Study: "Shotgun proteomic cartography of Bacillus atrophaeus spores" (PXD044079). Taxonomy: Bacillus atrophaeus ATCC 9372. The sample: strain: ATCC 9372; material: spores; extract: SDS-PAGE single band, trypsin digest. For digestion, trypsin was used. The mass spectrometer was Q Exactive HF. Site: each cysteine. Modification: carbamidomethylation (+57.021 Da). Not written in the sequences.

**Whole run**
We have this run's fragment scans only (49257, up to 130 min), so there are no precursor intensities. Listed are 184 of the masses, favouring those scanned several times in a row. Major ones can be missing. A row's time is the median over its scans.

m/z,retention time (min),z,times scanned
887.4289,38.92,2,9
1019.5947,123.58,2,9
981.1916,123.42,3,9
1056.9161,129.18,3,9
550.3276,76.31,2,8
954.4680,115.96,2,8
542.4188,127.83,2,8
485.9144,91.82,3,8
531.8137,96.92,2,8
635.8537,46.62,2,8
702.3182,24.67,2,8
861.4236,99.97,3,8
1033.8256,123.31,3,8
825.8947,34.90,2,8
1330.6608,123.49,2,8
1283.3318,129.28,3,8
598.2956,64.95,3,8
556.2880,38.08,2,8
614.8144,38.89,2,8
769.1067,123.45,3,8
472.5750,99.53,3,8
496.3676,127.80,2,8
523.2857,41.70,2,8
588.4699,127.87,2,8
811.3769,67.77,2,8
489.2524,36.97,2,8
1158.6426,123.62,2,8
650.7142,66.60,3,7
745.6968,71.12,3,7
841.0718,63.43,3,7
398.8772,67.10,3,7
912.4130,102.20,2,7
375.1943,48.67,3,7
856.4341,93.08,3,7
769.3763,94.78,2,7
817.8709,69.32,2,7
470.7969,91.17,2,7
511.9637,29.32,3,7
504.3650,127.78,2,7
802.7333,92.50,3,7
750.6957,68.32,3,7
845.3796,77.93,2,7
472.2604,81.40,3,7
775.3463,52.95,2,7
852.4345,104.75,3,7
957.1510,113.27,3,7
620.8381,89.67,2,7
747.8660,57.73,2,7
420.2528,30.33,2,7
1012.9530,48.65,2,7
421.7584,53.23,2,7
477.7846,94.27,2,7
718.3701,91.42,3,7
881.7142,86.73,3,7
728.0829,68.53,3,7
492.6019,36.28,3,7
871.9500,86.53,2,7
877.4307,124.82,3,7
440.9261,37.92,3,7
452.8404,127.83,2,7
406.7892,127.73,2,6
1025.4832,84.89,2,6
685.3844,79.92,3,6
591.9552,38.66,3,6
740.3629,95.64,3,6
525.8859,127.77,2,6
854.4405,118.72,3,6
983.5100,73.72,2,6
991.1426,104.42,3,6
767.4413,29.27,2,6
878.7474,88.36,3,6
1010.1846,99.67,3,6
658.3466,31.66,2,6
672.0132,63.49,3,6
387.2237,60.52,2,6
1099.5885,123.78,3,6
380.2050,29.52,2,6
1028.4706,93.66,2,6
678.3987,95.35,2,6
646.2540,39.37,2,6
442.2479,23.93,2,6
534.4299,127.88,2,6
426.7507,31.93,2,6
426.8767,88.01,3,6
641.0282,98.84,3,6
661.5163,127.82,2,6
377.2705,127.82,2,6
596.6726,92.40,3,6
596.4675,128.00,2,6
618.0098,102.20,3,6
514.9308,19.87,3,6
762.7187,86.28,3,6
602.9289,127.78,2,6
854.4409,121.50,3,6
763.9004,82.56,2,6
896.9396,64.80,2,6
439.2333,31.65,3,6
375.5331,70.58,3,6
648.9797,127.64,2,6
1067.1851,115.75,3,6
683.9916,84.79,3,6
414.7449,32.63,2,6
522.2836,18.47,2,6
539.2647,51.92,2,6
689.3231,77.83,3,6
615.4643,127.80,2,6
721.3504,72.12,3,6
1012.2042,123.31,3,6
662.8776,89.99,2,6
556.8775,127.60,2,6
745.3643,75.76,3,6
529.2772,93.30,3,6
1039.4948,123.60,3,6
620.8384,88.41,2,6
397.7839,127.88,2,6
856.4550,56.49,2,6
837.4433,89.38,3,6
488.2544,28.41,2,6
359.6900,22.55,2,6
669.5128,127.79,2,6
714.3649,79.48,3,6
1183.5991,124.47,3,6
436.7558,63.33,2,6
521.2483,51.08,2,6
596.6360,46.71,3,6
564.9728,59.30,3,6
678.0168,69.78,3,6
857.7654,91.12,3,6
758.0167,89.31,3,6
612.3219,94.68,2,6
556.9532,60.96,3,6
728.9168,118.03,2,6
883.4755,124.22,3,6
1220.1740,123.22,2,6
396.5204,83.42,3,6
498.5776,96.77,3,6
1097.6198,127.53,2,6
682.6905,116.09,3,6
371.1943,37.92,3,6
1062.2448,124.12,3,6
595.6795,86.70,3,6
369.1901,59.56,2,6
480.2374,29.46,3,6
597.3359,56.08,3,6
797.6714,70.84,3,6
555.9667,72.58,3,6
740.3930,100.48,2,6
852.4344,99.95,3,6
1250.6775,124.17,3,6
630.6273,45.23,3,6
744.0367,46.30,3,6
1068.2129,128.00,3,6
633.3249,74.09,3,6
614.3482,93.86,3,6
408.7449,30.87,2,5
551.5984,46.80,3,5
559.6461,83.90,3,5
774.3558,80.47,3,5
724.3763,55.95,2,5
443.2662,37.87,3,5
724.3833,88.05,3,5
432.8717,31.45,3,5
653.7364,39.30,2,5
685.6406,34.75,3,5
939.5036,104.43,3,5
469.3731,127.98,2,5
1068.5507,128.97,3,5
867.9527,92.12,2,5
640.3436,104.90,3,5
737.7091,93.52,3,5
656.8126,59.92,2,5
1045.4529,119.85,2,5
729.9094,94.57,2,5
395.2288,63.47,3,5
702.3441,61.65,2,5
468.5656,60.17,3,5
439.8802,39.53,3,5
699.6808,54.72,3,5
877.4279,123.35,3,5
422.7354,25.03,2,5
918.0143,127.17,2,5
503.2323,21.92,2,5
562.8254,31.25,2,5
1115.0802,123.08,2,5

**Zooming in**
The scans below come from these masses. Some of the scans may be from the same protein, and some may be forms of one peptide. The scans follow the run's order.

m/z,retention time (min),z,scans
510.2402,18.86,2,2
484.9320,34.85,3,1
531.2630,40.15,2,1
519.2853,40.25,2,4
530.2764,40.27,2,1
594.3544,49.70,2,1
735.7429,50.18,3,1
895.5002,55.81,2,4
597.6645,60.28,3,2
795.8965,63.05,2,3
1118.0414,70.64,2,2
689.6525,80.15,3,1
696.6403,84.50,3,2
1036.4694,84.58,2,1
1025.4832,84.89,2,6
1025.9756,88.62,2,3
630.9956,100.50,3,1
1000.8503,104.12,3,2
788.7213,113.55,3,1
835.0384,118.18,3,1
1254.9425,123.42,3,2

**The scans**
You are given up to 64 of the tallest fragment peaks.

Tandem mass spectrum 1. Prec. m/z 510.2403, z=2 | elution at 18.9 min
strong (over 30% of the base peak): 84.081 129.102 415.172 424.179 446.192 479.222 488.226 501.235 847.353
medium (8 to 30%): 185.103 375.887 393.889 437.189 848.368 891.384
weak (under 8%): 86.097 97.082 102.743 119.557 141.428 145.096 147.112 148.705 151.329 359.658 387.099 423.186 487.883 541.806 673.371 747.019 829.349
Peak identities: -
Assignment: not identified

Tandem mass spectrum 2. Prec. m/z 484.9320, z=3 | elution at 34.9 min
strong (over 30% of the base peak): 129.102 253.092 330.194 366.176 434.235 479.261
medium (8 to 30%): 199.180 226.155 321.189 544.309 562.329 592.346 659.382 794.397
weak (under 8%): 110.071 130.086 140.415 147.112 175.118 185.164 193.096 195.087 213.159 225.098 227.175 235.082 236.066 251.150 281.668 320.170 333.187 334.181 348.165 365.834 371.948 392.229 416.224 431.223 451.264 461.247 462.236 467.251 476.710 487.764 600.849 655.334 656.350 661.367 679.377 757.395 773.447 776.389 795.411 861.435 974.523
Peak identities: 175.118 -> y1, 333.187 -> y3, 434.235 -> y4, 562.329 -> y5, 281.668 -> y5^2+, 659.382 -> y6, 330.194 -> y6^2+, 861.435 -> y8, 431.223 -> y8^2+, 974.523 -> y9, 487.764 -> y9^2+, 544.309 -> y10^2+, 600.849 -> y11^2+, 253.092 -> b2, 366.176 -> b3, 479.261 -> b4, 592.346 -> b5, 679.377 -> b6, 794.397 -> b7, 416.224 -> y4-18, 321.189 -> y6-18^2+, 235.082 -> b2-18, 348.165 -> b3-18, 461.247 -> b4-18, 661.367 -> b6-18, 776.389 -> b7-18, 225.098 -> a2, 451.264 -> a4, 199.180 -> int. II-28, 226.155 -> int. PK, 227.175 -> int. II, 251.150 -> int. HI, 110.071 -> H immonium
Assignment: DHIIISDPKTGTR [0.99]

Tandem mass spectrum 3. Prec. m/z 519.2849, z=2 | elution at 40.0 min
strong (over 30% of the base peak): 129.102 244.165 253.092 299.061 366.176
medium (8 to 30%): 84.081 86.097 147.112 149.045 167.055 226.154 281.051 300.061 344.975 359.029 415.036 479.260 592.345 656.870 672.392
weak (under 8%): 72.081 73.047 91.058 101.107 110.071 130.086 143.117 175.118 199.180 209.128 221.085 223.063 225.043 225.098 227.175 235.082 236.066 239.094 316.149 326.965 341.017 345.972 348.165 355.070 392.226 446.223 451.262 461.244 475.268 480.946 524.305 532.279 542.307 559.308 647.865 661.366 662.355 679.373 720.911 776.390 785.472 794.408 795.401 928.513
Against scan 2, the neutral mass is about 415.22 Da lighter. Recurring here: scan 2's b2, b3, b4, b5, b6 and b7. Shifted by that mass: scan 2's y5 to 147.112 (y1 here), y6 to 244.165 (y2 here), y8 to 446.223 (y4 here), y9 to 559.308 (y5 here).
Peak identities: 147.112 -> y1, 244.165 -> y2, 446.223 -> y4, 559.308 -> y5, 672.392 -> y6, 785.472 -> y7, 253.092 -> b2, 366.176 -> b3, 479.260 -> b4, 592.345 -> b5, 679.373 -> b6, 794.408 -> b7, 129.102 -> y1-18, 130.086 -> y1-17, 226.154 -> y2-18, 235.082 -> b2-18, 348.165 -> b3-18, 661.366 -> b6-18, 776.390 -> b7-18, 225.098 -> a2, 451.262 -> a4, 199.180 -> int. II-28, 227.175 -> int. II, 316.149 -> int. ISD, 84.081 -> K-17 immonium, 86.097 -> L/I immonium, 101.107 -> K immonium, 110.071 -> H immonium
Assignment: DHIIISDPK [0.99]

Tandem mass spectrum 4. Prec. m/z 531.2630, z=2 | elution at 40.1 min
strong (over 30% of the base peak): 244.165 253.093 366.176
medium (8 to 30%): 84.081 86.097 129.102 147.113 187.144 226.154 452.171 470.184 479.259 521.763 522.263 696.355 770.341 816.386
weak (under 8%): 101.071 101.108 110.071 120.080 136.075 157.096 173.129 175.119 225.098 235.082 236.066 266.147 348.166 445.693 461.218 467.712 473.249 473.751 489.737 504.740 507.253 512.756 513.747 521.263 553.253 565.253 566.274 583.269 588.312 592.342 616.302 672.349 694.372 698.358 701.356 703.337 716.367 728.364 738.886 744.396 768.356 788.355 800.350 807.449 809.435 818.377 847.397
Against scan 3, the neutral mass is about 23.96 Da heavier. Recurring here: scan 3's b2, b3, b4, b5, y1 and y2. Moved by the same mass: that scan's b7 to 818.377, y4 to 470.184, y5 to 583.269, y6 to 696.355, y7 to 809.435.
Peak identities: 147.113 -> y1, 244.165 -> y2, 470.184 -> y4, 583.269 -> y5, 696.355 -> y6, 809.435 -> y7, 473.751 -> y8^2+, 253.093 -> b2, 366.176 -> b3, 479.259 -> b4, 592.342 -> b5, 818.377 -> b7, 129.102 -> y1-18, 226.154 -> y2-18, 452.171 -> y4-18, 565.253 -> y5-18, 235.082 -> b2-18, 348.166 -> b3-18, 800.350 -> b7-18, 225.098 -> a2, 522.263 -> precursor-18^2+, 84.081 -> K-17 immonium, 86.097 -> L/I immonium, 101.108 -> K immonium, 110.071 -> H immonium
Assignment: DHIIISDPK + an aluminium ion in place of three protons (+23.958 Da) (site open) [0.90]

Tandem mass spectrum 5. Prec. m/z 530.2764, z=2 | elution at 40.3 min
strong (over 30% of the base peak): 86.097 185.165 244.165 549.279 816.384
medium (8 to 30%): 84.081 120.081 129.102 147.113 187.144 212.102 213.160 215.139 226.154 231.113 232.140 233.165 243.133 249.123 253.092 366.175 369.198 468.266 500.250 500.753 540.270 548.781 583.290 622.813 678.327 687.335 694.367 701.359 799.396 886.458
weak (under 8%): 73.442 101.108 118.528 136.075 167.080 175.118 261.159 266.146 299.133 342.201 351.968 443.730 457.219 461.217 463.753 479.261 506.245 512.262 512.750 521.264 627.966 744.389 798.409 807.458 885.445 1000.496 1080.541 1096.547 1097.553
Relative to scan 3, the neutral mass is about 21.98 Da heavier. The peaks in common include scan 3's b2, b3, b4, y1 and y2. Shifted by that mass: that scan's b7 to 816.384, y6 to 694.367, y7 to 807.458.
Peak identities: 147.113 -> y1, 244.165 -> y2, 694.367 -> y6, 807.458 -> y7, 253.092 -> b2, 366.175 -> b3, 479.261 -> b4, 816.384 -> b7, 457.219 -> b8^2+, 129.102 -> y1-18, 226.154 -> y2-18, 463.753 -> y8-18^2+, 521.264 -> precursor-18^2+, 84.081 -> K-17 immonium, 86.097 -> L/I immonium, 101.108 -> K immonium
Assignment: DHIIISDPK and a sodium ion in place of a proton (+21.982 Da), position not fixed by the fragments [0.90]

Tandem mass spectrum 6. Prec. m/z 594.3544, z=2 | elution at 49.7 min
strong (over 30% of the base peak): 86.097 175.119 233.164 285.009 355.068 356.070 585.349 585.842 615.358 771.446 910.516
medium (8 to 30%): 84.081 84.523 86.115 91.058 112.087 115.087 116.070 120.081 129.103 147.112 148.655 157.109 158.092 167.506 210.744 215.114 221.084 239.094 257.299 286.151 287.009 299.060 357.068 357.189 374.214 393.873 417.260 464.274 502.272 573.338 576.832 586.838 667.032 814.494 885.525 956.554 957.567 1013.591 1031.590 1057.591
Peak identities: 175.119 -> y1, 374.214 -> y4, 502.272 -> y5, 615.358 -> y6, 771.446 -> y8, 464.274 -> y9^2+, 417.260 -> b3, 814.494 -> b7, 885.525 -> b8, 956.554 -> b9, 1013.591 -> b10, 157.109 -> y1-18, 158.092 -> y1-17, 215.114 -> y2-17, 286.151 -> y3-17, 357.189 -> y4-17, 910.516 -> y9-17, 1057.591 -> y10-17, 233.164 -> a2, 585.349 -> precursor-18^2+, 585.842 -> precursor-17^2+, 86.097 -> L/I immonium, 112.087 -> R-17 immonium, 120.081 -> F immonium
Assignment: IFRGVIQAAGR [0.99]

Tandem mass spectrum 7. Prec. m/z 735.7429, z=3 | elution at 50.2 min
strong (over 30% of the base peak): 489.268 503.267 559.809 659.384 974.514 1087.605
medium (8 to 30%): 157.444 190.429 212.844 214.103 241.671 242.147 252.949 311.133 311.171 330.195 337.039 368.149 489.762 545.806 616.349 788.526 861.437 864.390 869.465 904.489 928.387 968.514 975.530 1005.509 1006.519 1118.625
Against scan 2, this peptide measures about 752.43 Da heavier. Shared peaks include that scan's y6, y6^2+, y8 and y9. Moved by the same mass: scan 2's b2 to 1005.509 (b10 here), b3 to 1118.625 (b11 here).
Peak identities: 659.384 -> y6, 330.195 -> y6^2+, 861.437 -> y8, 974.514 -> y9, 1087.605 -> y10, 904.489 -> y17^2+, 968.514 -> y18^2+, 1005.509 -> b10, 503.267 -> b10^2+, 1118.625 -> b11, 559.809 -> b11^2+, 616.349 -> b12^2+, 1006.519 -> b10 isotope
Assignment: GVIQAAGRDHIIISDPKTGTR [0.90]

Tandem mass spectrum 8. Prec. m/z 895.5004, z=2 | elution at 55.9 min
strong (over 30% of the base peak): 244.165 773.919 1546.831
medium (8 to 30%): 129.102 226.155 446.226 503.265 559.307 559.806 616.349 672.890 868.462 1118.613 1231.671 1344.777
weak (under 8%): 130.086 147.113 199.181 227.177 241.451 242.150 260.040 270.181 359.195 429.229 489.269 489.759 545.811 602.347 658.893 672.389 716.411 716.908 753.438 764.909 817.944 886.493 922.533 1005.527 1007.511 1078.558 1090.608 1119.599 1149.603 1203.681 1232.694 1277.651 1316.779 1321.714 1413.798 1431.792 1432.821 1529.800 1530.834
Compared with scan 7, this peptide measures about 415.22 Da lighter. Shared peaks include scan 7's b10, b10^2+, b11, b11^2+ and b12^2+. Moved by the same mass: scan 7's y6 to 244.165 (y2 here), y8 to 446.226 (y4 here), y9 to 559.307 (y5 here), y10 to 672.389 (y6 here).
Peak identities: 147.113 -> y1, 244.165 -> y2, 359.195 -> y3, 446.226 -> y4, 559.307 -> y5, 672.389 -> y6, 922.533 -> y8, 1321.714 -> y12, 270.181 -> b3, 753.438 -> b8, 868.462 -> b9, 1005.527 -> b10, 503.265 -> b10^2+, 1118.613 -> b11, 559.806 -> b11^2+, 1231.671 -> b12, 616.349 -> b12^2+, 1344.777 -> b13, 672.890 -> b13^2+, 1431.792 -> b14, 716.411 -> b14^2+, 1546.831 -> b15, 773.919 -> b15^2+, 130.086 -> y1-17, 226.155 -> y2-18, 1232.694 -> y11-18, 1413.798 -> b14-18, 1529.800 -> b15-17, 764.909 -> b15-18^2+, 129.102 -> a2, 1090.608 -> a11, 1316.779 -> a13, 886.493 -> precursor-18^2+, 199.181 -> int. II-28, 227.177 -> int. II, 242.150 -> int. IQ, 716.908 -> b14^2+ isotope
Assignment: GVIQAAGRDHIIISDPK [0.99]

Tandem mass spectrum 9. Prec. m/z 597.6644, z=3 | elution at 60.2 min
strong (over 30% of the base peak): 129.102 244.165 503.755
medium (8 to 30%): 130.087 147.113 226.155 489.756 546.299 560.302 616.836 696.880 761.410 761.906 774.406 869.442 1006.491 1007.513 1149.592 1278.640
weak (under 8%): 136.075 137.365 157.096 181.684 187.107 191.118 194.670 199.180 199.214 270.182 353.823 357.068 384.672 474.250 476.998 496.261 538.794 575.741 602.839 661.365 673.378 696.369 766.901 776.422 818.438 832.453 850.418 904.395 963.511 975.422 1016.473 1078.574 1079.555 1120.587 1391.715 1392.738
Compared with scan 8, this peptide measures about 0.99 Da heavier. Shared peaks include that scan's b3, y1 and y2. Moved by the same mass, divided by the ion's charge: that scan's b9 to 869.442, b10 to 1006.491, b10^2+ to 503.755, b11^2+ to 560.302, b12^2+ to 616.836.
Peak identities: 147.113 -> y1, 244.165 -> y2, 661.365 -> y12^2+, 1392.738 -> y13, 696.880 -> y13^2+, 761.410 -> y14^2+, 157.096 -> b2, 270.182 -> b3, 869.442 -> b9, 1006.491 -> b10, 503.755 -> b10^2+, 560.302 -> b11^2+, 616.836 -> b12^2+, 673.378 -> b13^2+, 774.406 -> b15^2+, 130.087 -> y1-17, 226.155 -> y2-18, 129.102 -> a2, 761.906 -> y14^2+ isotope
Assignment: GVIQ[Deamidated]AAGRDHIIISDPK [0.99]

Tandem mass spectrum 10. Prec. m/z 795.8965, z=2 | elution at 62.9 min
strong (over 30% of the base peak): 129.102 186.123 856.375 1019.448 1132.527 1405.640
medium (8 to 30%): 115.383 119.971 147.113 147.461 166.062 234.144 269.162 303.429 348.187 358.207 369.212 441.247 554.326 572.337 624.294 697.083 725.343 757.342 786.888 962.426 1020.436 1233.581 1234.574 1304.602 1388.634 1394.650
Peak identities: 147.113 -> y1, 234.144 -> y2, 348.187 -> y3, 624.294 -> y5, 725.343 -> y6, 856.375 -> y7, 1019.448 -> y8, 1132.527 -> y9, 1233.581 -> y10, 1304.602 -> y11, 1405.640 -> y12, 186.123 -> b2, 358.207 -> b4, 572.337 -> b6, 129.102 -> y1-18, 1388.634 -> y12-17, 269.162 -> b3-18, 441.247 -> b5-18, 554.326 -> b6-18, 786.888 -> precursor-18^2+, 1234.574 -> y10 isotope
Assignment: GKTATIYMTFENSK [0.99]

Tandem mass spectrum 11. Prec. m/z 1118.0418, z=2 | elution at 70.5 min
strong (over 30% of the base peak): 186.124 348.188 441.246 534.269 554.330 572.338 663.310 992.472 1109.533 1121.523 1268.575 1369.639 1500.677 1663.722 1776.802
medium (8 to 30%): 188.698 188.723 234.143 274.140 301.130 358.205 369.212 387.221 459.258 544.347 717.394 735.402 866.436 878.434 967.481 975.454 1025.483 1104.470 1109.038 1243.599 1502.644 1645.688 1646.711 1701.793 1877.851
Compared with scan 10, the neutral mass is about 644.29 Da heavier. The peaks in common include scan 10's b2, b4, b6, y2 and y3. Shifted by that mass: scan 10's y5 to 1268.575 (y10 here), y6 to 1369.639 (y11 here), y7 to 1500.677 (y12 here), y8 to 1663.722 (y13 here), y9 to 1776.802 (y14 here).
Peak identities: 234.143 -> y2, 348.188 -> y3, 534.269 -> y4, 663.310 -> y5, 878.434 -> y7, 992.472 -> y8, 1121.523 -> y9, 1268.575 -> y10, 1369.639 -> y11, 1500.677 -> y12, 1663.722 -> y13, 1776.802 -> y14, 1877.851 -> y15, 1025.483 -> y17^2+, 186.124 -> b2, 358.205 -> b4, 459.258 -> b5, 572.338 -> b6, 735.402 -> b7, 866.436 -> b8, 967.481 -> b9, 1243.599 -> b11, 1701.793 -> b15, 975.454 -> y8-17, 1646.711 -> y13-17, 441.246 -> b5-18, 554.330 -> b6-18, 717.394 -> b7-18, 544.347 -> a6, 1109.038 -> precursor-18^2+, 1109.533 -> precursor-17^2+, 274.140 -> int. TAT, 301.130 -> int. WN, 387.221 -> int. TATI
Assignment: GKTATIYMTFENSKEWNSK [0.99]

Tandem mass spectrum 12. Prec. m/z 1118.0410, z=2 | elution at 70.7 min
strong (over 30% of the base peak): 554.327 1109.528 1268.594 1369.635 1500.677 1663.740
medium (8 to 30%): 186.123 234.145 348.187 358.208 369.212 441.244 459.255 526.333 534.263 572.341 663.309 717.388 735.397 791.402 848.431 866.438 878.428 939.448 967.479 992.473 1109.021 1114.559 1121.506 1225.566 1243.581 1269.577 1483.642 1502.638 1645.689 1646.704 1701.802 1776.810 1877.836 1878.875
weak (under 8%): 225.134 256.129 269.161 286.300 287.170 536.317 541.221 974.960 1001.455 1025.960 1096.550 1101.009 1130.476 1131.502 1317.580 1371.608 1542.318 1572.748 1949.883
The same precursor as scan 11 and at about the same time. Recurring here: scan 11's y7, y8, y9, y10, y11, y12, y13 and y14.
Peak identities: 234.145 -> y2, 348.187 -> y3, 534.263 -> y4, 663.309 -> y5, 791.402 -> y6, 878.428 -> y7, 992.473 -> y8, 1121.506 -> y9, 1268.594 -> y10, 1369.635 -> y11, 1500.677 -> y12, 1663.740 -> y13, 1776.810 -> y14, 939.448 -> y15^2+, 974.960 -> y16^2+, 186.123 -> b2, 287.170 -> b3, 358.208 -> b4, 459.255 -> b5, 572.341 -> b6, 735.397 -> b7, 866.438 -> b8, 967.479 -> b9, 1114.559 -> b10, 1243.581 -> b11, 1572.748 -> b14, 1701.802 -> b15, 1001.455 -> b17^2+, 1483.642 -> y12-17, 1646.704 -> y13-17, 269.161 -> b3-18, 441.244 -> b5-18, 554.327 -> b6-18, 717.388 -> b7-18, 848.431 -> b8-18, 1096.550 -> b10-18, 1109.021 -> precursor-18^2+, 1109.528 -> precursor-17^2+
Assignment: GKTATIYMTFENSKEWNSK [0.99]

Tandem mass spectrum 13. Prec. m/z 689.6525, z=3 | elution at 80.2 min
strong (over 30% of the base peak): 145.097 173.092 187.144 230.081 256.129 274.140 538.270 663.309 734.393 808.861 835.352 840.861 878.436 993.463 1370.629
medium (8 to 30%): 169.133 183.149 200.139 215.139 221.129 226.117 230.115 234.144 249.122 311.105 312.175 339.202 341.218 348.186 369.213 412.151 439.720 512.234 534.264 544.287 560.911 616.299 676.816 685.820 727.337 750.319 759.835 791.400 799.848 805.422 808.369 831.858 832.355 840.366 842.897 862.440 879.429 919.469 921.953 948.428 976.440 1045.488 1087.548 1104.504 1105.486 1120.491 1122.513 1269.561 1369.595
Relative to scan 12, this peptide measures about 168.13 Da lighter. The peaks in common include that scan's y2, y3, y4, y5, y6 and y7.
Peak identities: 234.144 -> y2, 348.186 -> y3, 534.264 -> y4, 663.309 -> y5, 791.400 -> y6, 878.436 -> y7, 439.720 -> y7^2+, 993.463 -> y8, 1122.513 -> y9, 1269.561 -> y10, 1370.629 -> y11, 685.820 -> y11^2+, 840.861 -> y13^2+, 173.092 -> b2, 274.140 -> b3, 976.440 -> y8-17, 1104.504 -> y9-18, 1105.486 -> y9-17, 676.816 -> y11-18^2+, 750.319 -> y12-18^2+, 808.861 -> y13-64^2+, 831.858 -> y13-18^2+, 832.355 -> y13-17^2+, 256.129 -> b3-18, 369.213 -> b4-18, 145.097 -> a2, 187.144 -> int. TI-28, 215.139 -> int. TI, 221.129 -> int. TF-28, 249.122 -> int. TF, 311.105 -> int. YM[Oxidation], 412.151 -> int. YM[Oxidation]T
Assignment: TATIYM[Oxidation]TFEN[Deamidated]SKEWNSK [0.98]

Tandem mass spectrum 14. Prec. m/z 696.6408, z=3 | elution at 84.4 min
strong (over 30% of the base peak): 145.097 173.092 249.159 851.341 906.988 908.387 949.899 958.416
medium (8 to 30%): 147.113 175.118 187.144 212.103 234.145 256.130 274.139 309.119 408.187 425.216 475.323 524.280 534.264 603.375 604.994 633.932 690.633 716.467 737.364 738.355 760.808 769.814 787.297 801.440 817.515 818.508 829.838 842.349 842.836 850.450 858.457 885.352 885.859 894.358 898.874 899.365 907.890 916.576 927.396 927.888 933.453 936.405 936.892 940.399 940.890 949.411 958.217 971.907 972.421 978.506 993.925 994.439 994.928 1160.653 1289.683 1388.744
Against scan 12, this peptide measures about 147.17 Da lighter. Shared peaks include that scan's y2 and y4. Shifted by that mass, divided by the ion's charge: scan 12's b17^2+ to 927.888 (b15^2+ here).
Peak identities: 147.113 -> y1, 234.145 -> y2, 534.264 -> y4, 769.814 -> y12^2+, 851.341 -> y13^2+, 907.890 -> y14^2+, 958.416 -> y15^2+, 993.925 -> y16^2+, 173.092 -> b2, 274.139 -> b3, 927.888 -> b15^2+, 760.808 -> y12-18^2+, 842.349 -> y13-18^2+, 842.836 -> y13-17^2+, 898.874 -> y14-18^2+, 899.365 -> y14-17^2+, 949.411 -> y15-18^2+, 949.899 -> y15-17^2+, 256.130 -> b3-18, 145.097 -> a2, 690.633 -> precursor-18^3+, 908.387 -> y14^2+ isotope
Assignment: TATIYMTFENSKEWNSK + a calcium ion in place of two protons (+37.947 Da) (site open) [0.90]

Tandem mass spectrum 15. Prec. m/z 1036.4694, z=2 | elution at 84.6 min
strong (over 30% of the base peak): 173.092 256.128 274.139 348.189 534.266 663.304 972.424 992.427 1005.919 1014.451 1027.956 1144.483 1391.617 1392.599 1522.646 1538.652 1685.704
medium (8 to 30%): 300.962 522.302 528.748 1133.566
Relative to scan 14, the neutral mass is about 15.98 Da lighter. Recurring here: that scan's b2, b3 and y4.
Peak identities: 348.189 -> y3, 534.266 -> y4, 1014.451 -> y8, 1391.617 -> y11, 1522.646 -> y12, 1685.704 -> y13, 173.092 -> b2, 274.139 -> b3, 1538.652 -> b13, 256.128 -> b3-18, 663.304 -> b6-18, 1027.956 -> precursor-17^2+
Assignment: TATIYMTFENSKEWNSK + a sodium ion in place of a proton (+21.982 Da) (site open) [0.90]

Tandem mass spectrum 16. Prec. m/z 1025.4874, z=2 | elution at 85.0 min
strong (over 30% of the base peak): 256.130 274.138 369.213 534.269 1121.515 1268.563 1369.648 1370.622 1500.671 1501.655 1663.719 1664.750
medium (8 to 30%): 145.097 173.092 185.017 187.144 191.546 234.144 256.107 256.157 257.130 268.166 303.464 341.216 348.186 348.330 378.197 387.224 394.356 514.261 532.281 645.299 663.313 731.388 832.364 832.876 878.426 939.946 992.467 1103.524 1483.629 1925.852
Relative to scan 15, this peptide measures about 21.96 Da lighter. Shared peaks include scan 15's b2, b3, y3 and y4. Moved by the same mass: that scan's y8 to 992.467, y11 to 1369.648, y12 to 1500.671, y13 to 1663.719.
Peak identities: 234.144 -> y2, 348.186 -> y3, 534.269 -> y4, 663.313 -> y5, 878.426 -> y7, 992.467 -> y8, 1121.515 -> y9, 1268.563 -> y10, 1369.648 -> y11, 1500.671 -> y12, 1663.719 -> y13, 832.364 -> y13^2+, 173.092 -> b2, 274.138 -> b3, 387.224 -> b4, 645.299 -> y5-18, 1103.524 -> y9-18, 1483.629 -> y12-17, 256.130 -> b3-18, 369.213 -> b4-18, 532.281 -> b5-18, 1370.622 -> b12-17, 145.097 -> a2, 378.197 -> int. TIY
Assignment: TATIYMTFENSKEWNSK [0.99]

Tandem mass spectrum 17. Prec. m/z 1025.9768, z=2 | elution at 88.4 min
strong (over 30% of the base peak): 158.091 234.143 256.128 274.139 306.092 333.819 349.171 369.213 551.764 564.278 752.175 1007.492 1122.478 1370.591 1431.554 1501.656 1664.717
Relative to scan 16, this peptide measures about 0.98 Da heavier. The peaks in common include scan 16's b3 and y2. Shifted by that mass: that scan's y3 to 349.171, y12 to 1501.656, y13 to 1664.717.
Peak identities: 234.143 -> y2, 349.171 -> y3, 1501.656 -> y12, 1664.717 -> y13, 274.139 -> b3, 256.128 -> b3-18, 369.213 -> b4-18
Assignment: TATIYMTFENSKEWN[Deamidated]SK [0.85]

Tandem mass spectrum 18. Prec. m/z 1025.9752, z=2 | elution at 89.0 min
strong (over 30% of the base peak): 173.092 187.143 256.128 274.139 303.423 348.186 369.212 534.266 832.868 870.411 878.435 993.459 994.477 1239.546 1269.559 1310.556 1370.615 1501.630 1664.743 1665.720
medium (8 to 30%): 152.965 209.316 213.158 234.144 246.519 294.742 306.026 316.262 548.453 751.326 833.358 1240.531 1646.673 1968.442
Compared with scan 16, this peptide measures about 0.98 Da heavier. Shared peaks include scan 16's b2, b3, y2, y3, y4 and y7. Shifted by that mass, divided by the ion's charge: scan 16's y8 to 993.459, y10 to 1269.559, y11 to 1370.615, y13^2+ to 832.868.
Peak identities: 234.144 -> y2, 348.186 -> y3, 534.266 -> y4, 878.435 -> y7, 993.459 -> y8, 1269.559 -> y10, 1370.615 -> y11, 751.326 -> y12^2+, 832.868 -> y13^2+, 173.092 -> b2, 274.139 -> b3, 256.128 -> b3-18, 369.212 -> b4-18
Assignment: TATIYMTFEN[Deamidated]SKEWNSK [0.99]

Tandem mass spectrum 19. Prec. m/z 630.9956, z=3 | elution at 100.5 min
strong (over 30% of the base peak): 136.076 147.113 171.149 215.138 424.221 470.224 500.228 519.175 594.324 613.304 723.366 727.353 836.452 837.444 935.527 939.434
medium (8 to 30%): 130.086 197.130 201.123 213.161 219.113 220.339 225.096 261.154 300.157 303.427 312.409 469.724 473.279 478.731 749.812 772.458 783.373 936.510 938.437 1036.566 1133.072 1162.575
Peak identities: 147.113 -> y1, 261.154 -> y3, 424.221 -> y4, 594.324 -> y6, 723.366 -> y7, 836.452 -> y8, 935.527 -> y9, 1036.566 -> y10, 225.096 -> b2, 500.228 -> b4, 613.304 -> b5, 727.353 -> b6, 478.731 -> b8^2+, 130.086 -> y1-17, 938.437 -> b8-18, 939.434 -> b8-17, 469.724 -> b8-18^2+, 470.224 -> b8-17^2+, 201.123 -> int. TV, 213.161 -> int. VL, 300.157 -> int. LEG, 136.076 -> Y immonium
Assignment: HSFQLNQTVLEGLYGGK [0.99]

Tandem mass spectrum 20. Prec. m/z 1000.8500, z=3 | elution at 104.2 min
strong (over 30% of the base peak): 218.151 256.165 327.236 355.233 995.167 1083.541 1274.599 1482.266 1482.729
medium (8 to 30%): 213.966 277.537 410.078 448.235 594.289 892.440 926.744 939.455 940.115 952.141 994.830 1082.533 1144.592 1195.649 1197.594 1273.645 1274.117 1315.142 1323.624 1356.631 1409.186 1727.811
Peak identities: -
Assignment: unknown

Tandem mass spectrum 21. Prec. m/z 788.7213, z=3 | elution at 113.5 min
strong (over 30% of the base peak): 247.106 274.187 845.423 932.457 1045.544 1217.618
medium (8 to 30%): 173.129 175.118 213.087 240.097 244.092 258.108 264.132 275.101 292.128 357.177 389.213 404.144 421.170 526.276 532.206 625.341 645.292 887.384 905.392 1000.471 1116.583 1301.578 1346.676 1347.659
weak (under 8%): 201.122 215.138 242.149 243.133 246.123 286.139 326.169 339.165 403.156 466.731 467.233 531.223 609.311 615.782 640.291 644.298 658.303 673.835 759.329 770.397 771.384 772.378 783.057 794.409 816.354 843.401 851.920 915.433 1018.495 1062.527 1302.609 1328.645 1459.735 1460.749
Peak identities: 175.118 -> y1, 274.187 -> y2, 389.213 -> y3, 526.276 -> y4, 625.341 -> y5, 845.423 -> y7, 932.457 -> y8, 466.731 -> y8^2+, 1045.544 -> y9, 1116.583 -> y10, 1217.618 -> y11, 609.311 -> y11^2+, 1346.676 -> y12, 673.835 -> y12^2+, 1459.735 -> y13, 794.409 -> y15^2+, 851.920 -> y16^2+, 292.128 -> b2, 421.170 -> b3, 905.392 -> b8, 1018.495 -> b9, 770.397 -> y6-18, 771.384 -> y6-17, 915.433 -> y8-17, 1328.645 -> y12-18, 843.401 -> y16-17^2+, 275.101 -> b2-17, 403.156 -> b3-18, 404.144 -> b3-17, 531.223 -> b4-18, 532.206 -> b4-17, 644.298 -> b5-18, 645.292 -> b5-17, 759.329 -> b6-18, 816.354 -> b7-18, 887.384 -> b8-18, 1000.471 -> b9-18, 1301.578 -> b12-18, 264.132 -> a2, 173.129 -> int. IS-28, 201.122 -> int. IS, 215.138 -> int. IE-28, 240.097 -> int. EQ-18, 242.149 -> int. QI, 243.133 -> int. IE, 244.092 -> int. DGA, 258.108 -> int. EQ, 286.139 -> int. IDG, 357.177 -> int. QID, 467.233 -> y8^2+ isotope, 1460.749 -> y13 isotope
Assignment: QYEQIDGAIETAISGYVHDVR [0.99]

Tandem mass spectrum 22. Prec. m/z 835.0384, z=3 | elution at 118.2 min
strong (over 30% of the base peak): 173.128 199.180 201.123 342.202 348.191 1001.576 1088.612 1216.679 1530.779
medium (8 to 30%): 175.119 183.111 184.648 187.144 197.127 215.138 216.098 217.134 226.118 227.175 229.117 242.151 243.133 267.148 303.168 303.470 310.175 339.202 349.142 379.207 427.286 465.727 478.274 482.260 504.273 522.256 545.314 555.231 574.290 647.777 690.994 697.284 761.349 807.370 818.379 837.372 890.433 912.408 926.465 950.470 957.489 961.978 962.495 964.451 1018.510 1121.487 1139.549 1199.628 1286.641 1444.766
Peak identities: -
Assignment: none found
Seems to contain ions of: LLDIQSPELAIVFGR (2+, m/z 835.98): 175.119 -> y1, 227.175 -> b2, 342.202 -> b3, 379.207 -> y3, 478.274 -> y4, 1001.576 -> y9, 1088.612 -> y10

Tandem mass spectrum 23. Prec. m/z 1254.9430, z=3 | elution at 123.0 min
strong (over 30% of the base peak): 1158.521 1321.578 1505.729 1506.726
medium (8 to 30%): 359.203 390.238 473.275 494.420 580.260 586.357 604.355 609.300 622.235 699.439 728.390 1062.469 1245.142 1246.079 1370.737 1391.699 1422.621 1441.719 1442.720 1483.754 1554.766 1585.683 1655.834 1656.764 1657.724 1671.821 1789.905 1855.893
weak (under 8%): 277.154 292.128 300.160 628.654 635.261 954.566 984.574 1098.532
Peak identities: 359.203 -> y3, 609.300 -> y5, 1158.521 -> y10, 1321.578 -> y11, 1422.621 -> y12, 1585.683 -> y13, 1656.764 -> y14, 277.154 -> b2, 390.238 -> b3, 1370.737 -> b11, 586.357 -> b5-18, 699.439 -> b6-18
Assignment: YLLLTIYLDYVTFDEEIAYTYPYSMASYSPR with an M+2 precursor [0.90]

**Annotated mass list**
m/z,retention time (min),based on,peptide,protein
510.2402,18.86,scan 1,not assigned,-
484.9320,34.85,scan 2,DHIIISDPKTGTR,Spore coat protein GerQ (A0ABM5M289)
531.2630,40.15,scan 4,"DHIIISDPK plus an aluminium ion in place of three protons (+23.958 Da), site not determined",Spore coat protein GerQ (A0ABM5M289)
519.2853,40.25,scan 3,DHIIISDPK,Spore coat protein GerQ (A0ABM5M289)
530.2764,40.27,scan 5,"DHIIISDPK plus a sodium ion in place of a proton (+21.982 Da), site not determined",Spore coat protein GerQ (A0ABM5M289)
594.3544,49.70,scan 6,IFRGVIQAAGR,Spore coat protein GerQ (A0ABM5M289)
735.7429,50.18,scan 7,GVIQAAGRDHIIISDPKTGTR,Spore coat protein GerQ (A0ABM5M289)
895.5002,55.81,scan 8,GVIQAAGRDHIIISDPK,Spore coat protein GerQ (A0ABM5M289)
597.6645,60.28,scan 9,GVIQ[Deamidated]AAGRDHIIISDPK,Spore coat protein GerQ (A0ABM5M289)
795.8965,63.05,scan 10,GKTATIYMTFENSK,Spore coat protein GerQ (A0ABM5M289)
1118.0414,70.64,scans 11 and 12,GKTATIYMTFENSKEWNSK,Spore coat protein GerQ (A0ABM5M289)
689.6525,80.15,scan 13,TATIYM[Oxidation]TFEN[Deamidated]SKEWNSK,Spore coat protein GerQ (A0ABM5M289)
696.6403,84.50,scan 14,"TATIYMTFENSKEWNSK plus a calcium ion in place of two protons (+37.947 Da), site not determined",Spore coat protein GerQ (A0ABM5M289)
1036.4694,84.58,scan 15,"TATIYMTFENSKEWNSK plus a sodium ion in place of a proton (+21.982 Da), site not determined",Spore coat protein GerQ (A0ABM5M289)
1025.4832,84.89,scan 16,TATIYMTFENSKEWNSK,Spore coat protein GerQ (A0ABM5M289)
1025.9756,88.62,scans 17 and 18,TATIYMTFEN[Deamidated]SKEWNSK,Spore coat protein GerQ (A0ABM5M289)
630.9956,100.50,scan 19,HSFQLNQTVLEGLYGGK,panB
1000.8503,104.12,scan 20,not assigned,-
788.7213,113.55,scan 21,QYEQIDGAIETAISGYVHDVR,panB
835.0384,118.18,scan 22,not assigned,-
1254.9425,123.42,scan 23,YLLLTIYLDYVTFDEEIAYTYPYSMASYSPR with an M+2 precursor,Spore coat protein GerQ (A0ABM5M289)

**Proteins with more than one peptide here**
- Scans 2, 3, 4, 5, 6, 7, 8, 9, 10, 11, 12, 13, 14, 15, 16, 17, 18 and 23: 9 peptides of Spore coat protein GerQ (BATR1942_16855, A0ABM5M289). These scans cover residues 110-183 of its 183 residues.
- Scans 19 and 21: 2 peptides of 3-methyl-2-oxobutanoate hydroxymethyltransferase (panB, A0ABM5LXV9). These scans cover residues 232-252 and 261-277 of its 277 residues.